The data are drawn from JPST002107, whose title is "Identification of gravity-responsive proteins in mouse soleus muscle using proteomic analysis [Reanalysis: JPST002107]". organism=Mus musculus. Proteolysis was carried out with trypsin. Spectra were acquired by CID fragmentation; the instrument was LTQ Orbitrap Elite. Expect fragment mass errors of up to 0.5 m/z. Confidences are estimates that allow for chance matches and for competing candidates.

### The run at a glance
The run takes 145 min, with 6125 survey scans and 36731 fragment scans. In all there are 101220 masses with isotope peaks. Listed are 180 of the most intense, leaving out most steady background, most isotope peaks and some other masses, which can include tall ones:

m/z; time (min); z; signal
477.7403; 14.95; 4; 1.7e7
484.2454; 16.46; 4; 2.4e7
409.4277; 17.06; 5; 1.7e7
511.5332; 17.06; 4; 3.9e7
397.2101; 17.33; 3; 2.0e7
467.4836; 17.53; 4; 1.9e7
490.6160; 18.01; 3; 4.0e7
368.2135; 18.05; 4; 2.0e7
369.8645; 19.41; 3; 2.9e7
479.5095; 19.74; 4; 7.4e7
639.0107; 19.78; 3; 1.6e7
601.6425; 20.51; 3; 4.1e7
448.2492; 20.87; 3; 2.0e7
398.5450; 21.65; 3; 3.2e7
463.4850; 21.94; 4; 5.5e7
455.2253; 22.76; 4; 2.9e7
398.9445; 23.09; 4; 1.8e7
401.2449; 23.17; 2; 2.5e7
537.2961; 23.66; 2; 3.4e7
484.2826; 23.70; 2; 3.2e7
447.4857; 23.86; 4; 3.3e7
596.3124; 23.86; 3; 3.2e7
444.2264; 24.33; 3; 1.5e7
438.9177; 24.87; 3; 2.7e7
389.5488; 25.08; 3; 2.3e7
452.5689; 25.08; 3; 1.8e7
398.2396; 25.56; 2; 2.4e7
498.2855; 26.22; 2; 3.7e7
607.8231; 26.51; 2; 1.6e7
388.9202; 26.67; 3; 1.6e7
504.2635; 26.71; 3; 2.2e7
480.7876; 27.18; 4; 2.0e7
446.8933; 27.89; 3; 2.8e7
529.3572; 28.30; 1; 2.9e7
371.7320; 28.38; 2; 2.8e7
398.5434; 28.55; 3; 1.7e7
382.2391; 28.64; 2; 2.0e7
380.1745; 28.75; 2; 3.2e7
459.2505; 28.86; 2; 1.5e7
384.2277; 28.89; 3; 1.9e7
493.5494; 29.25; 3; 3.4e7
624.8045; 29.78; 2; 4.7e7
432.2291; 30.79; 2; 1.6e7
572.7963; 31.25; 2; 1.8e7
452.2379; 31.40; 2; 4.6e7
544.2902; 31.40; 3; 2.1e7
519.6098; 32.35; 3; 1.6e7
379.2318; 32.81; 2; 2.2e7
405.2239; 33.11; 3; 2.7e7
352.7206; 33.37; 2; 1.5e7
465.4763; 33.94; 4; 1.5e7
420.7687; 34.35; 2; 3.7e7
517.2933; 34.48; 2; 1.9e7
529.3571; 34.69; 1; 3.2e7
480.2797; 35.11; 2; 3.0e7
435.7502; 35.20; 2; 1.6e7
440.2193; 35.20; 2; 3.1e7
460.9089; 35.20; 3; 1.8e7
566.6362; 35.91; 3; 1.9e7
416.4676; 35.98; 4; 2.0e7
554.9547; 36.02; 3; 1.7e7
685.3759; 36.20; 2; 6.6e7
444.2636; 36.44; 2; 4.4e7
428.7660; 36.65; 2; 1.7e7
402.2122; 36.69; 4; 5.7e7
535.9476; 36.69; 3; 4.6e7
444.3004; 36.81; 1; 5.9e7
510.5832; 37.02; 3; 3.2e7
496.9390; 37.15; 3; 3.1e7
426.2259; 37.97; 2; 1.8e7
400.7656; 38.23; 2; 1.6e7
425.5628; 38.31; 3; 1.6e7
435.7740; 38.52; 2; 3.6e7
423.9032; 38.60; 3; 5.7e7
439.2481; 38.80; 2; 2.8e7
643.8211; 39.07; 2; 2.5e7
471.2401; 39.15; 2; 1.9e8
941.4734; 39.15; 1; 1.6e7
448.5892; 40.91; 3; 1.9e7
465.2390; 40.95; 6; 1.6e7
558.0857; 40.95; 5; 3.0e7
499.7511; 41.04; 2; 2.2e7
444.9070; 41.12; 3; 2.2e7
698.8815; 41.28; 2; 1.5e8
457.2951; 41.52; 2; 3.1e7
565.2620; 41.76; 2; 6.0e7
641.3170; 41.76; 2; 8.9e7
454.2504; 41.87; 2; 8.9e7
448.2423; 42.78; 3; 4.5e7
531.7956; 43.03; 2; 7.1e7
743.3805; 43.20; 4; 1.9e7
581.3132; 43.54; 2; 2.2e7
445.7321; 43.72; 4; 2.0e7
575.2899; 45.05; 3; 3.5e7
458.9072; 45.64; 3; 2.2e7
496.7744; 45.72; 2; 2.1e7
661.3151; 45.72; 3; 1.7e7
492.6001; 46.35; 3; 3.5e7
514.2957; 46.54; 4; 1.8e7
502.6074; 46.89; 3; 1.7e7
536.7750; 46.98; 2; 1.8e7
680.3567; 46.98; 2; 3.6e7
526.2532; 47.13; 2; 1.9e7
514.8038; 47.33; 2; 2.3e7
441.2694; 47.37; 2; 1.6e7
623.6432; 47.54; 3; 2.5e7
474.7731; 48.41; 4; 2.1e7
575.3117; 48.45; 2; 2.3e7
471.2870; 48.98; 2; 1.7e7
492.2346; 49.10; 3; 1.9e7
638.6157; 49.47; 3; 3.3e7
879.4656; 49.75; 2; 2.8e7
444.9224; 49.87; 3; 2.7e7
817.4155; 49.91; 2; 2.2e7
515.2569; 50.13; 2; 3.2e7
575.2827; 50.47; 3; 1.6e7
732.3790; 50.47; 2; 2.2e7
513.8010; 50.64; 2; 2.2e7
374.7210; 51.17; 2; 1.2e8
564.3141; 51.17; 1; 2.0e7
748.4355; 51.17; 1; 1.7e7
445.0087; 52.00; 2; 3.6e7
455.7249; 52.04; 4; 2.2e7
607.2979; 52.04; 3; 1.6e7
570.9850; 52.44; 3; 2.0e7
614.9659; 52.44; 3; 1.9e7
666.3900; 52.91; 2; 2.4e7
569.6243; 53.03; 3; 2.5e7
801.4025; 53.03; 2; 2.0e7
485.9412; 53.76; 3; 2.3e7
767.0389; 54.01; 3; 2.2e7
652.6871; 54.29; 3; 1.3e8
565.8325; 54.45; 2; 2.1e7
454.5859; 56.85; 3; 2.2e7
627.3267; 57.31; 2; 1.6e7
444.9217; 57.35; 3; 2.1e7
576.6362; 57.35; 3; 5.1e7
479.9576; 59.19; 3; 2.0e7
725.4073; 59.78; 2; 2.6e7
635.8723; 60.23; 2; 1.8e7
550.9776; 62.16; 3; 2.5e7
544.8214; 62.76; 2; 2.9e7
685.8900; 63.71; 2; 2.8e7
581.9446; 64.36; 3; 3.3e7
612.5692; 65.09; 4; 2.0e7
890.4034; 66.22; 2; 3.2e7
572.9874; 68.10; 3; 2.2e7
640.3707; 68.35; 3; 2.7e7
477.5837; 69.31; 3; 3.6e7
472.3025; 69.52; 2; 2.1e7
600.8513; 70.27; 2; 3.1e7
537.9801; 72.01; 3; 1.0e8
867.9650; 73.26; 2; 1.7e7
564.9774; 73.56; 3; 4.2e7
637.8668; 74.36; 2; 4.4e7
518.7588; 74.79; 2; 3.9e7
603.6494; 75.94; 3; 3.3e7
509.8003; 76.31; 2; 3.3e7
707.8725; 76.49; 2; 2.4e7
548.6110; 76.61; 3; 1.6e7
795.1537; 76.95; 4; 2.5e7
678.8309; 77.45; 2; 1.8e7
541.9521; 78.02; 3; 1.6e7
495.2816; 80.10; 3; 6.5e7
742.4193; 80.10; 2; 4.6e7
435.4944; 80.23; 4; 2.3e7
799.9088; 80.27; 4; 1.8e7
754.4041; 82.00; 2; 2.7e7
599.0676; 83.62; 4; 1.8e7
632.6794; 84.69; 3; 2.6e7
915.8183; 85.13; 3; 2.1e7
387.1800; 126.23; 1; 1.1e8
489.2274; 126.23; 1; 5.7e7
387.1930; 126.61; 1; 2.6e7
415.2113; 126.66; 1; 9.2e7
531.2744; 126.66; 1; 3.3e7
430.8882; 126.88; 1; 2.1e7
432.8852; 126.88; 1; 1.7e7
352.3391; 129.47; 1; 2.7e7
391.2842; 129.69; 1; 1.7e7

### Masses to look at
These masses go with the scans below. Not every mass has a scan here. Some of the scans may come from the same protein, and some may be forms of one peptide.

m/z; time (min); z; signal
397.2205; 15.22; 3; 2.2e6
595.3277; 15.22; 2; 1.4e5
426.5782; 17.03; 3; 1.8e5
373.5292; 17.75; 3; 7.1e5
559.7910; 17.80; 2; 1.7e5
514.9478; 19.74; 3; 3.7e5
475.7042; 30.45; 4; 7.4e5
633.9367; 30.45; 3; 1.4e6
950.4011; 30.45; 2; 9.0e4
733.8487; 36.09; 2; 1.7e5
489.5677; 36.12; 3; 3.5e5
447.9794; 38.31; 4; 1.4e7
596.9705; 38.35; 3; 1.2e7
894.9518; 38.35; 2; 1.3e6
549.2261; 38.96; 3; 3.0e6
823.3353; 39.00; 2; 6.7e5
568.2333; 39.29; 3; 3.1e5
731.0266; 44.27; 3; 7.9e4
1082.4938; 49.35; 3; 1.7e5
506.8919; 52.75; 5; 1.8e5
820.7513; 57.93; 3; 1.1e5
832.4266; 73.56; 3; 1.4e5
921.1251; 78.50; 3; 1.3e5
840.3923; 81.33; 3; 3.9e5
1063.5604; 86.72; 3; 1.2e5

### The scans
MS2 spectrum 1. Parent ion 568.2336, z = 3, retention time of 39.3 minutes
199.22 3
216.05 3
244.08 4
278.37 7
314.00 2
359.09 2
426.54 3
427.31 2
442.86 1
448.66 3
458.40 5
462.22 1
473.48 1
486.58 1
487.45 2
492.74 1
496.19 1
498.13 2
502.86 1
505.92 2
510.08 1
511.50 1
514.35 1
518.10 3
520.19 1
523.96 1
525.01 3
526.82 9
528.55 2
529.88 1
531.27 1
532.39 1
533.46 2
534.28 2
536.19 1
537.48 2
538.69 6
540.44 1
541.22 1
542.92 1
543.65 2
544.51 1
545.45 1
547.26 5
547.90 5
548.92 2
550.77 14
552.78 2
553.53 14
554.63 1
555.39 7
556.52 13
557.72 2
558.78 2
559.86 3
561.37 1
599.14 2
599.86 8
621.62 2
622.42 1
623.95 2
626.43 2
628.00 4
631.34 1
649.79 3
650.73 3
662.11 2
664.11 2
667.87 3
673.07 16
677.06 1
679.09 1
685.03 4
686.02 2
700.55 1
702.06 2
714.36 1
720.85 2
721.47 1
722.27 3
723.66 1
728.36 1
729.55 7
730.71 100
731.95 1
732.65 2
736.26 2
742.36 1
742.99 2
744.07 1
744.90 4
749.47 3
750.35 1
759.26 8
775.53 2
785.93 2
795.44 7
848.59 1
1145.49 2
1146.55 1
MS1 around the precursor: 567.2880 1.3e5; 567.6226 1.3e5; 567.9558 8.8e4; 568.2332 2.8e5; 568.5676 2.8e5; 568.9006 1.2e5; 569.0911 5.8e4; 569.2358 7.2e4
Ranked matches: {"[Carbamidomethyl]-GEDFYC[Carbamidomethyl]VTC[Carbamidomethyl]HETK": "tentative, 45%", "GE[Carbamidomethyl]DFYC[Carbamidomethyl]VTC[Carbamidomethyl]HETK": "doubtful, 15%"}
Assignments for the leading candidate: 673.07 [y10^2] | 730.71 [y11^2] | 244.08 [b2] | 216.05 [a2]

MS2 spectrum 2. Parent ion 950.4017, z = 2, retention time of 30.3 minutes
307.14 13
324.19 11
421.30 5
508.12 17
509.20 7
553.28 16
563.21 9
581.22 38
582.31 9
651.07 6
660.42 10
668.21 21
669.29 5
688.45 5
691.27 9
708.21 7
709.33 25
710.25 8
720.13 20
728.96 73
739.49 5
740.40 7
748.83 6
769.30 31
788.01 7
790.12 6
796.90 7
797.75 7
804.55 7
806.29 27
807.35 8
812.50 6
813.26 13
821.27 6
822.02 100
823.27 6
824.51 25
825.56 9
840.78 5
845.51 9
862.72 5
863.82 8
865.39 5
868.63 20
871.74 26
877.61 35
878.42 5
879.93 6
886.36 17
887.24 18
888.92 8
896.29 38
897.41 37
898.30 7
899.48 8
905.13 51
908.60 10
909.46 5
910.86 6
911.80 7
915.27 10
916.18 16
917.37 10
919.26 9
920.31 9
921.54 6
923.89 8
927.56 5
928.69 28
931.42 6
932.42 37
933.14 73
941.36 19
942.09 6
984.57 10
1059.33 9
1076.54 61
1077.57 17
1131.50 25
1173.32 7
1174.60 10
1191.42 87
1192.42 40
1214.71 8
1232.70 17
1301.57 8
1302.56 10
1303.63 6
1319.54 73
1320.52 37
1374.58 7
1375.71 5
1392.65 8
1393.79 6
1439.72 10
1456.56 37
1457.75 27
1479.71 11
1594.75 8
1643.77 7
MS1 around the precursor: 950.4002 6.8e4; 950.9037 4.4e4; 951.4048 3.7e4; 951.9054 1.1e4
Ranked matches: {"GTVWHKDC[Carbamidomethyl]FTC[Carbamidomethyl]SNC[Carbamidomethyl]K": "confident, 99%"}
Assignments: 307.14 [y2] | 421.30 [y3] | 508.12 [y4] | 668.21 [y5] | 769.30 [y6] | 1076.54 [y8] | 1191.42 [y9] | 1319.54 [y10] | 660.42 [y10^2] | 1456.56 [y11] | 728.96 [y11^2] | 822.02 [y12^2] | 581.22 [b5] | 709.33 [b6] | 824.51 [b7] | 984.57 [b8] | 1131.50 [b9] | 1232.70 [b10] | 1392.65 [b11] | 1479.71 [b12] | 877.61 [b14^2] | 1059.33 [y8-NH3] | 1173.32 [y9-H2O] | 1301.57 [y10-H2O] | 1302.56 [y10-NH3] | 563.21 [b5-H2O] | 691.27 [b6-H2O] | 806.29 [b7-H2O] | 1374.58 [b11-H2O] | 553.28 [a5] | 941.36 [precursor-H2O^2] | 509.20 [y4 iso1] | 582.31 [b5 iso1] | 669.29 [y5 iso1] | 710.25 [b6 iso1] | 825.56 [b7 iso1] | 1077.57 [y8 iso1] | 1192.42 [y9 iso1] | 1303.63 [y10-NH3 iso1] | 1320.52 [y10 iso1] | 1375.71 [b11-H2O iso1] | 1393.79 [b11 iso1] | 1457.75 [y11 iso1]

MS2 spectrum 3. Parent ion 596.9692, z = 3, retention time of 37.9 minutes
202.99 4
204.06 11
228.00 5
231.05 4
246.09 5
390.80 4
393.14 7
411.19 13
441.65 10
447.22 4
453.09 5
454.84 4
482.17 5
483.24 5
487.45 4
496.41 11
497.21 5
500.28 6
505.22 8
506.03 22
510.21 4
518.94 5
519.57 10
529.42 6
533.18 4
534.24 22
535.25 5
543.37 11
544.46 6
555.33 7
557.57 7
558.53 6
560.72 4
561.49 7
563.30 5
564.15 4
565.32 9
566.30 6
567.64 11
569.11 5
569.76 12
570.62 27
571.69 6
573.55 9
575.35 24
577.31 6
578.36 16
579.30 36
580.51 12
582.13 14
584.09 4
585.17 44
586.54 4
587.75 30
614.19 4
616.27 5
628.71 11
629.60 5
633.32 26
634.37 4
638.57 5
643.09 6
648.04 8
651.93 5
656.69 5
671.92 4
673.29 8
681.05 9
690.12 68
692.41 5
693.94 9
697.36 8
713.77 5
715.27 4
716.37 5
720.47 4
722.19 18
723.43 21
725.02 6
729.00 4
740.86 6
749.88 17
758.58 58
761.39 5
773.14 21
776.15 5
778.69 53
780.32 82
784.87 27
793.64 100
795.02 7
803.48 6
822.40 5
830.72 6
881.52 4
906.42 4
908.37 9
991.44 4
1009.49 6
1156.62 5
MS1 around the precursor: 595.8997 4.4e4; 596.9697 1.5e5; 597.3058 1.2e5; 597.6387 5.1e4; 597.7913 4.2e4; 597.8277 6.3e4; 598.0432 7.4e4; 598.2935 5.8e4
Ranked matches: {"C[Carbamidomethyl]LHPLASETFVSKDGK": "confident, 99%"}
Assignments: 204.06 [y2] | 447.22 [y4] | 534.24 [y5] | 633.32 [y6] | 780.32 [y7] | 881.52 [y8] | 441.65 [y8^2] | 585.17 [y11^2] | 690.12 [y13^2] | 758.58 [y14^2] | 411.19 [b3] | 692.41 [b6] | 908.37 [b8] | 1009.49 [b9] | 1156.62 [b10] | 628.71 [b11^2] | 671.92 [b12^2] | 793.64 [b14^2] | 616.27 [y6-NH3] | 681.05 [y13-H2O^2] | 393.14 [b3-H2O] | 991.44 [b9-H2O] | 496.41 [b9-H2O^2] | 569.76 [b10-H2O^2] | 246.09 [a2] | 506.03 [y9^2 or y14^3] | 749.88 [y14-NH3^2 or y14-H2O^2] | 784.87 [b14-NH3^2 or b14-H2O^2] | 535.25 [y5 iso1] | 634.37 [y6 iso1]

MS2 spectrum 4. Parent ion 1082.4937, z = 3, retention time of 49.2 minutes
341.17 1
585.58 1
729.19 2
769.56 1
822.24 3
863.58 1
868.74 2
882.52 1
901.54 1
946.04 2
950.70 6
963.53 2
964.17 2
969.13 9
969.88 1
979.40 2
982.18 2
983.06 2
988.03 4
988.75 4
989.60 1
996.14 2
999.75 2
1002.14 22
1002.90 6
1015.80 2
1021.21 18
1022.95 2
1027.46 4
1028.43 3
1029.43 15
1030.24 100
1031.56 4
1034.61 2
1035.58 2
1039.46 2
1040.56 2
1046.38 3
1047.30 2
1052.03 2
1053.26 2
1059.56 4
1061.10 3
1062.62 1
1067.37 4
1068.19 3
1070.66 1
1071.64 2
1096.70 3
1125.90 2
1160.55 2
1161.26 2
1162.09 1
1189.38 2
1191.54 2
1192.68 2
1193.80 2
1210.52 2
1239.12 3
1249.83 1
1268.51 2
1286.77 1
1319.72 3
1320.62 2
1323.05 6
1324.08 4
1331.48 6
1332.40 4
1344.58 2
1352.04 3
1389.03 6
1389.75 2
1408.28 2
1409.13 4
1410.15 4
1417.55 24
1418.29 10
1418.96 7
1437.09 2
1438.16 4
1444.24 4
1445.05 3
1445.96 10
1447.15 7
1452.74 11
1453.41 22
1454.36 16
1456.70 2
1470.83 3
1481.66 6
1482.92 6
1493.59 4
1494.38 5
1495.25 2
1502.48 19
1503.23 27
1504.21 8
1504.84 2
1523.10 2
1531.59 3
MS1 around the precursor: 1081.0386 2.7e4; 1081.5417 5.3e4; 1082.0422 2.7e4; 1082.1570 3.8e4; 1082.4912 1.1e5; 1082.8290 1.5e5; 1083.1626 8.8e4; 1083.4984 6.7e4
Ranked matches: {"AIVAGDQNVEYK[Carboxymethyl]GTVWHKDC[Carbamidomethyl]FTC[Carbamidomethyl]SNC[Carbamidomethyl]K": "doubtful, 35%"}
Assignments: 1191.54 [y9] | 1319.72 [y10] | 950.70 [y15^2] | 1417.55 [y22^2] | 1445.96 [y23^2] | 1481.66 [y24^2] | 1021.21 [y25^3] | 1160.55 [b11] | 964.17 [b17^2] | 1192.68 [y9 iso1] | 1320.62 [y10 iso1]

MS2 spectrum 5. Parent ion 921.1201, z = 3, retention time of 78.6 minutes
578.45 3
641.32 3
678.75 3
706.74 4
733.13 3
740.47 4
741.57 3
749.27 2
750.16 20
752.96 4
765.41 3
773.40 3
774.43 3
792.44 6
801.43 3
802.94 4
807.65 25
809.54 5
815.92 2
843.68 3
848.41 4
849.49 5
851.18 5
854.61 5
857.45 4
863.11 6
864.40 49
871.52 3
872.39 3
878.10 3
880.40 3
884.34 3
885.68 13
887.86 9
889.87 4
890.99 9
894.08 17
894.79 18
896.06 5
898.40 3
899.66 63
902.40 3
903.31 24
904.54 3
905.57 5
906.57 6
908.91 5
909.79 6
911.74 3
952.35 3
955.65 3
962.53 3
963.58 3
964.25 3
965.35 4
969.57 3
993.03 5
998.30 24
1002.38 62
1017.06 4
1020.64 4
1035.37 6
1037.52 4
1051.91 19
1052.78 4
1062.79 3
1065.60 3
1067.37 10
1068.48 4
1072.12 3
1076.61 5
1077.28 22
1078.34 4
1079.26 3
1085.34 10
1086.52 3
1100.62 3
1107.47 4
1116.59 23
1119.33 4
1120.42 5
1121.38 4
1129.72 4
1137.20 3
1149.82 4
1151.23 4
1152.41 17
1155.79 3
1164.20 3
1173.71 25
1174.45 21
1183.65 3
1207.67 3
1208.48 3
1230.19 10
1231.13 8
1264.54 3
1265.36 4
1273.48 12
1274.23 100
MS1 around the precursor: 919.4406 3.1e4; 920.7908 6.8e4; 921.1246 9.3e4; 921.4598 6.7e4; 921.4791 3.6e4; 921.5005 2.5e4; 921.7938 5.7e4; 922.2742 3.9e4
Ranked matches: {"TLSLDEVYLIDSGAQ[Deamidated]YKDGTTDVTR": "fairly confident, 85%"}
Assignments: 864.40 [y8] | 750.16 [y14^2] | 1002.38 [y18^2] | 1051.91 [y19^2] | 1116.59 [y20^2] | 1174.45 [y21^2] | 1274.23 [y23^2] | 885.68 [b16^2] | 903.31 [b8-H2O] | 1077.28 [b20-H2O^2]

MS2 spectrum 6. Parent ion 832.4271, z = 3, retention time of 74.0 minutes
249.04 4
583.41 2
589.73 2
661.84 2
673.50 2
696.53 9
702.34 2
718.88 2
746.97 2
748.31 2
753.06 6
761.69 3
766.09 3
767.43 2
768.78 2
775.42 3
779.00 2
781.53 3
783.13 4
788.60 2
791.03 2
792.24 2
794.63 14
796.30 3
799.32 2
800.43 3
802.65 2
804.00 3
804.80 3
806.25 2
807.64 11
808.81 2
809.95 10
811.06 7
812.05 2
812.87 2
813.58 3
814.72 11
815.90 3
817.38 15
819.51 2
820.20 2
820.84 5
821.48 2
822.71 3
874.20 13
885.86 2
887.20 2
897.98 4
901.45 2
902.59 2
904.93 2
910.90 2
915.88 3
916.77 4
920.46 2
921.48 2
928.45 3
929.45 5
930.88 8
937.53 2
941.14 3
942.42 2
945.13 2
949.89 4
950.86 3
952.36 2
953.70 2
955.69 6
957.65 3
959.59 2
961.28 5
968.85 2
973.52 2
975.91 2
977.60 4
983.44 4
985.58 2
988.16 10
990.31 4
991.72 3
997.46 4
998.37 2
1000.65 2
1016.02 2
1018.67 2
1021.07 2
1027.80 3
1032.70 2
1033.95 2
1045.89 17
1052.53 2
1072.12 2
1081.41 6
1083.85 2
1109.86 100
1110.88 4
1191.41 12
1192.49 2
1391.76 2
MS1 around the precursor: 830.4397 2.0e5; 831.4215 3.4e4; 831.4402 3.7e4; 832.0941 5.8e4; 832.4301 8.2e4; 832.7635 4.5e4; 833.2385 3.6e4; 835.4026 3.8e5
Ranked matches: {"IYGADDIELLPEAQNKAEIYTK picked at isotope +1": "fairly confident, 85%"}
Assignments: 696.53 [y12^2] | 753.06 [y13^2] | 809.95 [y14^2] | 874.20 [y15^2] | 930.88 [y16^2] | 988.16 [y17^2] | 1045.89 [y18^2] | 1109.86 [y20^2] | 1191.41 [y21^2] | 794.63 [y21^3]

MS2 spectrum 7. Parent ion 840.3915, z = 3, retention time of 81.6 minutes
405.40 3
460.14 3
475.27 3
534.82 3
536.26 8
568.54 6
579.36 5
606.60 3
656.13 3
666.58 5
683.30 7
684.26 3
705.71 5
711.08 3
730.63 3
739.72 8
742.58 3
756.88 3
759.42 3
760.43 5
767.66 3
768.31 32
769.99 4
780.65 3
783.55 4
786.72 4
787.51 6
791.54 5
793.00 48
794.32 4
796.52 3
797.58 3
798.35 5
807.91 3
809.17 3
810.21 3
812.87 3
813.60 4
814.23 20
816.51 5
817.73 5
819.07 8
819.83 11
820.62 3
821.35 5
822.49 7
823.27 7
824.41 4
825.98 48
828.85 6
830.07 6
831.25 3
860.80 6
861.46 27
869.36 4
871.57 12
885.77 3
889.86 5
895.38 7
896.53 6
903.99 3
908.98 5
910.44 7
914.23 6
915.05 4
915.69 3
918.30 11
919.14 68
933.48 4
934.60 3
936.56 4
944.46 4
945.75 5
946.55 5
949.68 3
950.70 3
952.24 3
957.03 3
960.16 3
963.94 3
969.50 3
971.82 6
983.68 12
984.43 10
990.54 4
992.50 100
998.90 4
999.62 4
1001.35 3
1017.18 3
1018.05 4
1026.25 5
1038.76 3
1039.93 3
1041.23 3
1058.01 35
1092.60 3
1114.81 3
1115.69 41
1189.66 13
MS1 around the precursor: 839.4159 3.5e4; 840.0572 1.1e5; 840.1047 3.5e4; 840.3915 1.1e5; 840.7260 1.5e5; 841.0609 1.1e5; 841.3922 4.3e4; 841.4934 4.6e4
Ranked matches: unassigned

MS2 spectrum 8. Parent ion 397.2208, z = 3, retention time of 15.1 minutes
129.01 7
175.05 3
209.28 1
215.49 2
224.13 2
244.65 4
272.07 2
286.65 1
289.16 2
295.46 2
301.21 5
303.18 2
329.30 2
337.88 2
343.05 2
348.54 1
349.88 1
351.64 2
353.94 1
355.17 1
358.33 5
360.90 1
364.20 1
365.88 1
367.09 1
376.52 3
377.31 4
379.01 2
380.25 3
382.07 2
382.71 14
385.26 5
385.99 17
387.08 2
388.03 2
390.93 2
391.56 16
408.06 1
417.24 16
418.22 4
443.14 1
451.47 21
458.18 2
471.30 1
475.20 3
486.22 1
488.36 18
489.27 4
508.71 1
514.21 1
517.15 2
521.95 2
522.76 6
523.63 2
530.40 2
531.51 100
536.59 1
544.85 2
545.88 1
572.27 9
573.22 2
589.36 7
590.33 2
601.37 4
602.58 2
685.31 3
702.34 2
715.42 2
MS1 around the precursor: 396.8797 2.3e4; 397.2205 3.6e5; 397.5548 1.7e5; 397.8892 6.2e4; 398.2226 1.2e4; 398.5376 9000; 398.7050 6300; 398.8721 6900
Ranked matches: {"KC[Carbamidomethyl]SVNLANKR": "confident, 99%"}
Assignments: 175.05 [y1] | 303.18 [y2] | 417.24 [y3] | 488.36 [y4] | 601.37 [y5] | 451.47 [y8^2] | 531.51 [y9^2] | 289.16 [b2] | 475.20 [b4] | 589.36 [b5] | 351.64 [b6^2] | 572.27 [b5-NH3] | 391.56 [precursor-H2O^3] | 418.22 [y3 iso1] | 489.27 [y4 iso1] | 573.22 [b5-NH3 iso1] | 590.33 [b5 iso1]

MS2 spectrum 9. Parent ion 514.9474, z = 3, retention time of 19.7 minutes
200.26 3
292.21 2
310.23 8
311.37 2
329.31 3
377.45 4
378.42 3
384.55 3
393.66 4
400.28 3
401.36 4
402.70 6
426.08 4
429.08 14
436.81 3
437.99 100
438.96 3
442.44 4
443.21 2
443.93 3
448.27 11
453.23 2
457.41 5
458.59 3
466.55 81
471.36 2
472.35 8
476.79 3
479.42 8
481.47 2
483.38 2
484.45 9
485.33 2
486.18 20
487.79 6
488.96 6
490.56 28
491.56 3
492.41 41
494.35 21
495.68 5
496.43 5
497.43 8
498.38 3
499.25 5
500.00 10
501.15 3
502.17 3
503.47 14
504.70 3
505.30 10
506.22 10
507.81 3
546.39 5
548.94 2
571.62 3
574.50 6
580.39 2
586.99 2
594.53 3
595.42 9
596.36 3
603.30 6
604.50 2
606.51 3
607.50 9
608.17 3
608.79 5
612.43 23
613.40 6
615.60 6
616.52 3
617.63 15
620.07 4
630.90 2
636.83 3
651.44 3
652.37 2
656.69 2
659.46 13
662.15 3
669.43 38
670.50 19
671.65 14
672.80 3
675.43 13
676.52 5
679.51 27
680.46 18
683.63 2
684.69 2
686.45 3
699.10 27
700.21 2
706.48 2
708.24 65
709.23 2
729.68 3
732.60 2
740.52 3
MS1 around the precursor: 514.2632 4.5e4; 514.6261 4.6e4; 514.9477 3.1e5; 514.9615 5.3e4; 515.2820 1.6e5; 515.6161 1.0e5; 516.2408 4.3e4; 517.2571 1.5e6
Ranked matches: {"[Carbamidomethyl]-KPISADAKEVHYK": "doubtful, 25%", "K[Carbamidomethyl]PISADAKEVHYK": "doubtful, 20%", "KPISAD[Carbamidomethyl]AKEVHYK": "doubtful, 10%", "KPISADAK[Carbamidomethyl]EVHYK": "doubtful, 5%"}
Assignments for the leading candidate: 310.23 [y2] | 546.39 [y4] | 675.43 [y5] | 437.99 [y7^2] | 679.51 [y12^2] | 483.38 [b4] | 669.43 [b6] | 617.63 [b11^2] | 699.10 [b12^2] | 466.55 [b12^3] | 670.50 [b6 iso1] | 676.52 [y5 iso1]

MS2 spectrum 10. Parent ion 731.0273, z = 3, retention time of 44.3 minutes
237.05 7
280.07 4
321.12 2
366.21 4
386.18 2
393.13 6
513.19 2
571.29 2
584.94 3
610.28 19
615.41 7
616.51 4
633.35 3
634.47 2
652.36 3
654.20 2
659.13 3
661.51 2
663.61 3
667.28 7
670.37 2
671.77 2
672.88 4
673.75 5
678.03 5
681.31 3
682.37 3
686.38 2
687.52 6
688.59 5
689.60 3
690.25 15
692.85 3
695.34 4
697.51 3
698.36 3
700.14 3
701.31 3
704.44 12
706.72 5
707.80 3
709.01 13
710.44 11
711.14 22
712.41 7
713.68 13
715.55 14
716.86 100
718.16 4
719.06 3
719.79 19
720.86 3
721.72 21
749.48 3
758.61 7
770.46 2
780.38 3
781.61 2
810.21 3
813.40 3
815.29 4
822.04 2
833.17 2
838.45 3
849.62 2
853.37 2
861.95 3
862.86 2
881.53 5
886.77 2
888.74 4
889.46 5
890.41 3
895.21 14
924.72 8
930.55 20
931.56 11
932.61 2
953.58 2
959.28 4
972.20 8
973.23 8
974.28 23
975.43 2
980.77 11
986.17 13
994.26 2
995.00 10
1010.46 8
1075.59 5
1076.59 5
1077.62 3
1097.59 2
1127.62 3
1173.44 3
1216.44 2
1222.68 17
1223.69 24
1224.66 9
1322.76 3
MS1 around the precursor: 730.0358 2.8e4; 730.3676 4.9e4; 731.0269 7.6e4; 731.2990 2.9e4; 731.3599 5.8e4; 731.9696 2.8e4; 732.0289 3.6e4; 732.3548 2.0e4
Ranked matches: {"C[Carbamidomethyl]AK[Carbamyl]C[Carbamidomethyl]LHPLASETFVSKDGK": "doubtful, 25%", "[Carbamyl]-C[Carbamidomethyl]AKC[Carbamidomethyl]LHPLASETFVSKDGK": "doubtful, 10%"}
Assignments for the leading candidate: 633.35 [y6] | 780.38 [y7] | 881.53 [y8] | 1010.46 [y9] | 1097.59 [y10] | 584.94 [y11^2] | 690.25 [y13^2] | 895.21 [y16^2] | 980.77 [y17^2] | 813.40 [b6]

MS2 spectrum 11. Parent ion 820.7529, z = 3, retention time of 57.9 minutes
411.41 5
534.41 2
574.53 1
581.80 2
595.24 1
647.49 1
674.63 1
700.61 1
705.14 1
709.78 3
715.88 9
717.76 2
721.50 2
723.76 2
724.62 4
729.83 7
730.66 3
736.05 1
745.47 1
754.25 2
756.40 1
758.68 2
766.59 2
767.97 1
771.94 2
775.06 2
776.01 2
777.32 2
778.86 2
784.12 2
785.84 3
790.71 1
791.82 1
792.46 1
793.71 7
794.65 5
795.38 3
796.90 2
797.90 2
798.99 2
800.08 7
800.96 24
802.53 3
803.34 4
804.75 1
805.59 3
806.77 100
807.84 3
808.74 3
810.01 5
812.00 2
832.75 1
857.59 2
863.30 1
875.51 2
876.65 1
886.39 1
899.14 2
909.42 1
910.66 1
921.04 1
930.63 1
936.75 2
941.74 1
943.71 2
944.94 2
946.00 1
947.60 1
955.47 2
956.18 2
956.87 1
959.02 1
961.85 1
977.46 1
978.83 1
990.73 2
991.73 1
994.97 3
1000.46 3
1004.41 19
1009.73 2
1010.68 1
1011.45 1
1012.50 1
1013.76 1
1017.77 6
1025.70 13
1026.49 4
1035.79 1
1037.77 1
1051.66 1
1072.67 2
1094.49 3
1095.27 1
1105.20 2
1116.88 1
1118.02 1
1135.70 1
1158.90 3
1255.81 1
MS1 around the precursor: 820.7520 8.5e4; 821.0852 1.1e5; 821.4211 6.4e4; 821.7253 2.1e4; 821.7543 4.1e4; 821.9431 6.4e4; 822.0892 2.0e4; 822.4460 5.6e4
Ranked matches: {"[Carbamyl]-C[Carbamidomethyl]LHPLASETFVSKDGKILC[Carbamidomethyl]NK": "tentative, 45%", "C[Carbamidomethyl]LHPLASETFVSKDGK[Carbamyl]ILC[Carbamidomethyl]NK": "doubtful, 25%", "C[Carbamidomethyl]LHPLASETFVSK[Carbamyl]DGKILC[Carbamidomethyl]NK": "doubtful, 5%"}
Assignments for the leading candidate: 1004.41 [y18^2] | 806.77 [b14-NH3^2]

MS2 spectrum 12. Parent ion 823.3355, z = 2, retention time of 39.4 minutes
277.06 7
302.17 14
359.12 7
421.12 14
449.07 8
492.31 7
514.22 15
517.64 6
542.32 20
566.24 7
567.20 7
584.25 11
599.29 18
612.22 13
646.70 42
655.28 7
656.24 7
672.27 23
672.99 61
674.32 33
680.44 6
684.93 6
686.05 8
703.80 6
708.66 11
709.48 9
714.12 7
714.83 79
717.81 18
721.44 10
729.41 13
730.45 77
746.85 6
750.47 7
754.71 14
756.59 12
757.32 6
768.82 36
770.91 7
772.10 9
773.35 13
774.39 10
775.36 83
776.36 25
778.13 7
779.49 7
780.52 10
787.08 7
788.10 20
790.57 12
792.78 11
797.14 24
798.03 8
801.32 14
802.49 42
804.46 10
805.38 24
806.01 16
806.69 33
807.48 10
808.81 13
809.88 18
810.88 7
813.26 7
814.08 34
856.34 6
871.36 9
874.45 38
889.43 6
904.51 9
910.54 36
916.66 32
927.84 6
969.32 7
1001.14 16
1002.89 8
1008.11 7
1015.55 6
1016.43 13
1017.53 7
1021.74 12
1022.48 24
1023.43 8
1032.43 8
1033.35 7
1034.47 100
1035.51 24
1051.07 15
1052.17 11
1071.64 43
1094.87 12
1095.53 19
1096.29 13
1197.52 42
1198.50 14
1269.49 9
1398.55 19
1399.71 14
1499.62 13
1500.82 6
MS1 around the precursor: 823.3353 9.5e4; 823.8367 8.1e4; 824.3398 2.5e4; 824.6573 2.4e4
Ranked matches: {"GEDFYC[Carbamidomethyl]VTC[Carbamidomethyl]HETK": "confident, 99%"}
Assignments: 514.22 [y4] | 674.32 [y5] | 775.36 [y6] | 874.45 [y7] | 1034.47 [y8] | 1197.52 [y9] | 599.29 [y9^2] | 672.99 [y10^2] | 730.45 [y11^2] | 302.17 [b3] | 449.07 [b4] | 612.22 [b5] | 871.36 [b7] | 1269.49 [b10] | 1398.55 [b11] | 1499.62 [b12] | 359.12 [y3-H2O] | 656.24 [y5-H2O] | 757.32 [y6-H2O] | 856.34 [y7-H2O] | 1016.43 [y8-H2O] | 421.12 [a4] | 584.25 [a5] | 814.08 [precursor-H2O^2] | 776.36 [y6 iso1] | 1035.51 [y8 iso1] | 1198.50 [y9 iso1] | 1399.71 [b11 iso1] | 1500.82 [b12 iso1]

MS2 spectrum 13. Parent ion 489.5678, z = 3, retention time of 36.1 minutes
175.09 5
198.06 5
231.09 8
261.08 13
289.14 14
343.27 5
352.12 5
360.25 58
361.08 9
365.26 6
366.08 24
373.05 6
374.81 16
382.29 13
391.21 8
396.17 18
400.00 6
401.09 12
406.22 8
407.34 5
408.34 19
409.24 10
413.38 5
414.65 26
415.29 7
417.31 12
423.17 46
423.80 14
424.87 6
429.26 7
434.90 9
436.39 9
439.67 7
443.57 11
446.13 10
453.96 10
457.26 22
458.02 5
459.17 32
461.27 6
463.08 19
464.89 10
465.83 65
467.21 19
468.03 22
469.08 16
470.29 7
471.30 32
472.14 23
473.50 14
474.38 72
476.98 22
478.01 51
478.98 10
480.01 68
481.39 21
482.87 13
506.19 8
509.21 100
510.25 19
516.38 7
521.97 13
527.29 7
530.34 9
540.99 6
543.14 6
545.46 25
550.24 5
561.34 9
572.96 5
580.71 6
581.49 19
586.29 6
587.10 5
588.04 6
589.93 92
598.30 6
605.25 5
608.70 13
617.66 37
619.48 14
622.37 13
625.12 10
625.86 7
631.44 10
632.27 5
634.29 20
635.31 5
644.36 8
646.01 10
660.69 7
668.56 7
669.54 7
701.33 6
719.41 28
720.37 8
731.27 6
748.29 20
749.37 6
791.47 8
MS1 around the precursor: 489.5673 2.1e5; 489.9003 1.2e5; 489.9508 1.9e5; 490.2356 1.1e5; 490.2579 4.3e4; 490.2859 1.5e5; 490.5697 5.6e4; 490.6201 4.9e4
Ranked matches: {"[Carbamidomethyl]-C[Carbamidomethyl]AGC[Carbamidomethyl]KNPITGFGK": "fairly confident, 85%"}
Assignments: 509.21 [y5] | 622.37 [y6] | 719.41 [y7] | 360.25 [y7^2] | 481.39 [y9^2] | 561.34 [y10^2] | 589.93 [y11^2] | 289.14 [b2] | 506.19 [b4] | 634.29 [b5] | 748.29 [b6] | 423.17 [b7^2] | 480.01 [b8^2] | 530.34 [b9^2] | 391.21 [y4-NH3] | 261.08 [a2] | 374.81 [b6^2 or y10^3] | 408.34 [y4 or y8-H2O^2] | 417.31 [y8^2 or y12^3] | 510.25 [y5 iso1] | 635.31 [b5 iso1] | 720.37 [y7 iso1] | 749.37 [b6 iso1]

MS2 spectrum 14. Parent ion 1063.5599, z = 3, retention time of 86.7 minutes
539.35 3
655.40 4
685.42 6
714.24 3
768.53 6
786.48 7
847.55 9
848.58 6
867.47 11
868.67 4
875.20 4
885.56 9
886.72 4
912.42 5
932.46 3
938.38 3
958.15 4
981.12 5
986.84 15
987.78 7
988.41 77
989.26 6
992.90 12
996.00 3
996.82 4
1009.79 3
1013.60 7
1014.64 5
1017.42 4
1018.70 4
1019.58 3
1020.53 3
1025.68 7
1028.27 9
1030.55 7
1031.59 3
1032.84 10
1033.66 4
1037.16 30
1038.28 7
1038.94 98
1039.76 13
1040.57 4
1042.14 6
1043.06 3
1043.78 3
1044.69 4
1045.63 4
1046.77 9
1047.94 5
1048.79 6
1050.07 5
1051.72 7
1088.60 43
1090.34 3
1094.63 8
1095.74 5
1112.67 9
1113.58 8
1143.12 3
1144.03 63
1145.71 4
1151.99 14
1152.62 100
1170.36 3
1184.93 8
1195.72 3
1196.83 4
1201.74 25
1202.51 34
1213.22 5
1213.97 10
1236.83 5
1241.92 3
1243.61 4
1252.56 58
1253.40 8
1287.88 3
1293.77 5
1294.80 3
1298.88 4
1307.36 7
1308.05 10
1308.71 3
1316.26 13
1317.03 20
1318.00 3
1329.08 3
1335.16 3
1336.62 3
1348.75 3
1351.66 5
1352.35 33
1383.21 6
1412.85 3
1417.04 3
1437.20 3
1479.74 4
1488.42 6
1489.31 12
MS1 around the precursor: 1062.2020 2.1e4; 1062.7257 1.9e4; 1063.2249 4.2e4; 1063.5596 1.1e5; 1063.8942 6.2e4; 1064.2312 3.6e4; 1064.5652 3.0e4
Ranked matches: {"IVSGEAQTVQVTPEN[Deamidated]LQDFVGKPVFTVER": "doubtful, 20%", "IVSGEAQTVQVTPENLQ[Deamidated]DFVGKPVFTVER": "doubtful, 15%"}
Assignments for the leading candidate: 847.55 [y7] | 1032.84 [y9] | 988.41 [y17^2] | 1038.94 [y18^2] | 1088.60 [y19^2] | 1152.62 [y20^2] | 1202.51 [y21^2] | 1252.56 [y22^2] | 1317.03 [y23^2] | 1352.35 [y24^2] | 685.42 [b7] | 786.48 [b8] | 885.56 [b9] | 1013.60 [b10] | 1112.67 [b11] | 1213.97 [b12] | 1308.05 [y23-H2O^2] | 848.58 [y7 iso1] | 886.72 [b9 iso1] | 1033.66 [y9 iso1] | 1113.58 [b11 iso1]

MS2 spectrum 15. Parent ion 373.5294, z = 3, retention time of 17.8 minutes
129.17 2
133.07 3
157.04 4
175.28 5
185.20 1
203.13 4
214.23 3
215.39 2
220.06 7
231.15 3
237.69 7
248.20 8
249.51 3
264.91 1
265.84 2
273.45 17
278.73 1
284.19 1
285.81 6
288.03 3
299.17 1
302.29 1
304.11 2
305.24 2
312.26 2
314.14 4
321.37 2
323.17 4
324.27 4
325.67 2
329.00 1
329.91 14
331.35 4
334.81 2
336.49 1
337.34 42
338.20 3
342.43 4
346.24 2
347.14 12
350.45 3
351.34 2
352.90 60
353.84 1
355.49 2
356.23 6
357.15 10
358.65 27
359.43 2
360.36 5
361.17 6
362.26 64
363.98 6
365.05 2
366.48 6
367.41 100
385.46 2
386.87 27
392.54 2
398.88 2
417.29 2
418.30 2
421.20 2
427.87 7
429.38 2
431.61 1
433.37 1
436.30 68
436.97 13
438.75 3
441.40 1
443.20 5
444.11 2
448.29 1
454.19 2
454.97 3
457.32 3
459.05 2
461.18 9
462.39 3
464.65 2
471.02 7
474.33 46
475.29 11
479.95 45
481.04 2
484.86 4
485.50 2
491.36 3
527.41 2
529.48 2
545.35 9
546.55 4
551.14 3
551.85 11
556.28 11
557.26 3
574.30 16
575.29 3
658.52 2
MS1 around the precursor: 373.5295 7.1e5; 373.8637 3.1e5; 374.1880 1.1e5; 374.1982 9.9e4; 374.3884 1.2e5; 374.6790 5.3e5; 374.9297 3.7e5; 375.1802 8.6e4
Ranked matches: {"C[Carbamidomethyl]SVNLANK[Carbamidomethyl]R": "fairly confident, 90%"}
Assignments: 360.36 [y2] | 474.33 [y3] | 545.35 [y4] | 273.45 [y4^2] | 329.91 [y5^2] | 386.87 [y6^2] | 436.30 [y7^2] | 479.95 [y8^2] | 248.20 [b2] | 347.14 [b3] | 461.18 [b4] | 574.30 [b5] | 457.32 [y3-NH3] | 556.28 [b5-H2O] | 133.07 [a1] | 220.06 [a2] | 367.41 [precursor-H2O^3] | 475.29 [y3 iso1] | 546.55 [y4 iso1] | 575.29 [b5 iso1]

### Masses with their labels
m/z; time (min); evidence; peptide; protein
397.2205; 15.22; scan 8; KC[Carbamidomethyl]SVNLANKR; Fhl1
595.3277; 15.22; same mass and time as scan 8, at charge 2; KC[Carbamidomethyl]SVNLANKR; Fhl1
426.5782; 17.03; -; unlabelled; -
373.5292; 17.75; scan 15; C[Carbamidomethyl]SVNLANK[Carbamidomethyl]R; Fhl1
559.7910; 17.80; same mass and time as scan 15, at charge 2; C[Carbamidomethyl]SVNLANK[Carbamidomethyl]R; Fhl1
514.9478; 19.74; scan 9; [Carbamidomethyl]-KPISADAKEVHYK (only a guess); Fhl1, if the peptide is right
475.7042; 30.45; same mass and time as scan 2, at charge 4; GTVWHKDC[Carbamidomethyl]FTC[Carbamidomethyl]SNC[Carbamidomethyl]K; Fhl1
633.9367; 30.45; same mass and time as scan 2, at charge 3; GTVWHKDC[Carbamidomethyl]FTC[Carbamidomethyl]SNC[Carbamidomethyl]K; Fhl1
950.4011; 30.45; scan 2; GTVWHKDC[Carbamidomethyl]FTC[Carbamidomethyl]SNC[Carbamidomethyl]K; Fhl1
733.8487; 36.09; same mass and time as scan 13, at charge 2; [Carbamidomethyl]-C[Carbamidomethyl]AGC[Carbamidomethyl]KNPITGFGK; Fhl1
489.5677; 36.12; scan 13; [Carbamidomethyl]-C[Carbamidomethyl]AGC[Carbamidomethyl]KNPITGFGK; Fhl1
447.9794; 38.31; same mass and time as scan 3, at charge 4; C[Carbamidomethyl]LHPLASETFVSKDGK; Fhl1
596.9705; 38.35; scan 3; C[Carbamidomethyl]LHPLASETFVSKDGK; Fhl1
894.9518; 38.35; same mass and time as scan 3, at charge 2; C[Carbamidomethyl]LHPLASETFVSKDGK; Fhl1
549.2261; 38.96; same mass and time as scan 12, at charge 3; GEDFYC[Carbamidomethyl]VTC[Carbamidomethyl]HETK; Fhl1
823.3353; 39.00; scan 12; GEDFYC[Carbamidomethyl]VTC[Carbamidomethyl]HETK; Fhl1
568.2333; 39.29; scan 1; [Carbamidomethyl]-GEDFYC[Carbamidomethyl]VTC[Carbamidomethyl]HETK (only a guess); Fhl1, if the peptide is right
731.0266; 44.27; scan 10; C[Carbamidomethyl]AK[Carbamyl]C[Carbamidomethyl]LHPLASETFVSKDGK (only a guess); Fhl1, if the peptide is right
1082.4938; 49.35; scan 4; AIVAGDQNVEYK[Carboxymethyl]GTVWHKDC[Carbamidomethyl]FTC[Carbamidomethyl]SNC[Carbamidomethyl]K (only a guess); Fhl1, if the peptide is right
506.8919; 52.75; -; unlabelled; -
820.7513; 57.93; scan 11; [Carbamyl]-C[Carbamidomethyl]LHPLASETFVSKDGKILC[Carbamidomethyl]NK (only a guess); Fhl1, if the peptide is right
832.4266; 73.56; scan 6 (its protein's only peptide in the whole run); IYGADDIELLPEAQNKAEIYTK picked at isotope +1; Mthfd1 (rests on one peptide)
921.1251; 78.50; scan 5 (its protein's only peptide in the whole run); TLSLDEVYLIDSGAQ[Deamidated]YKDGTTDVTR; Xpnpep1 (rests on one peptide)
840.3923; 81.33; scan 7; unlabelled; -
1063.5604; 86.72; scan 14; IVSGEAQTVQVTPEN[Deamidated]LQDFVGKPVFTVER (only a guess); Lonp1, if the peptide is right

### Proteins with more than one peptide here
- Scans 2, 3, 8, 12, 13 and 15: 6 peptides of Four and a half LIM domains protein 1 (Fhl1, P97447). These scans cover residues 71-86, 119-133, 145-157, 221-233 and 254-263 of its 280 residues. Scans 1, 4, 9, 10 and 11 may belong here too.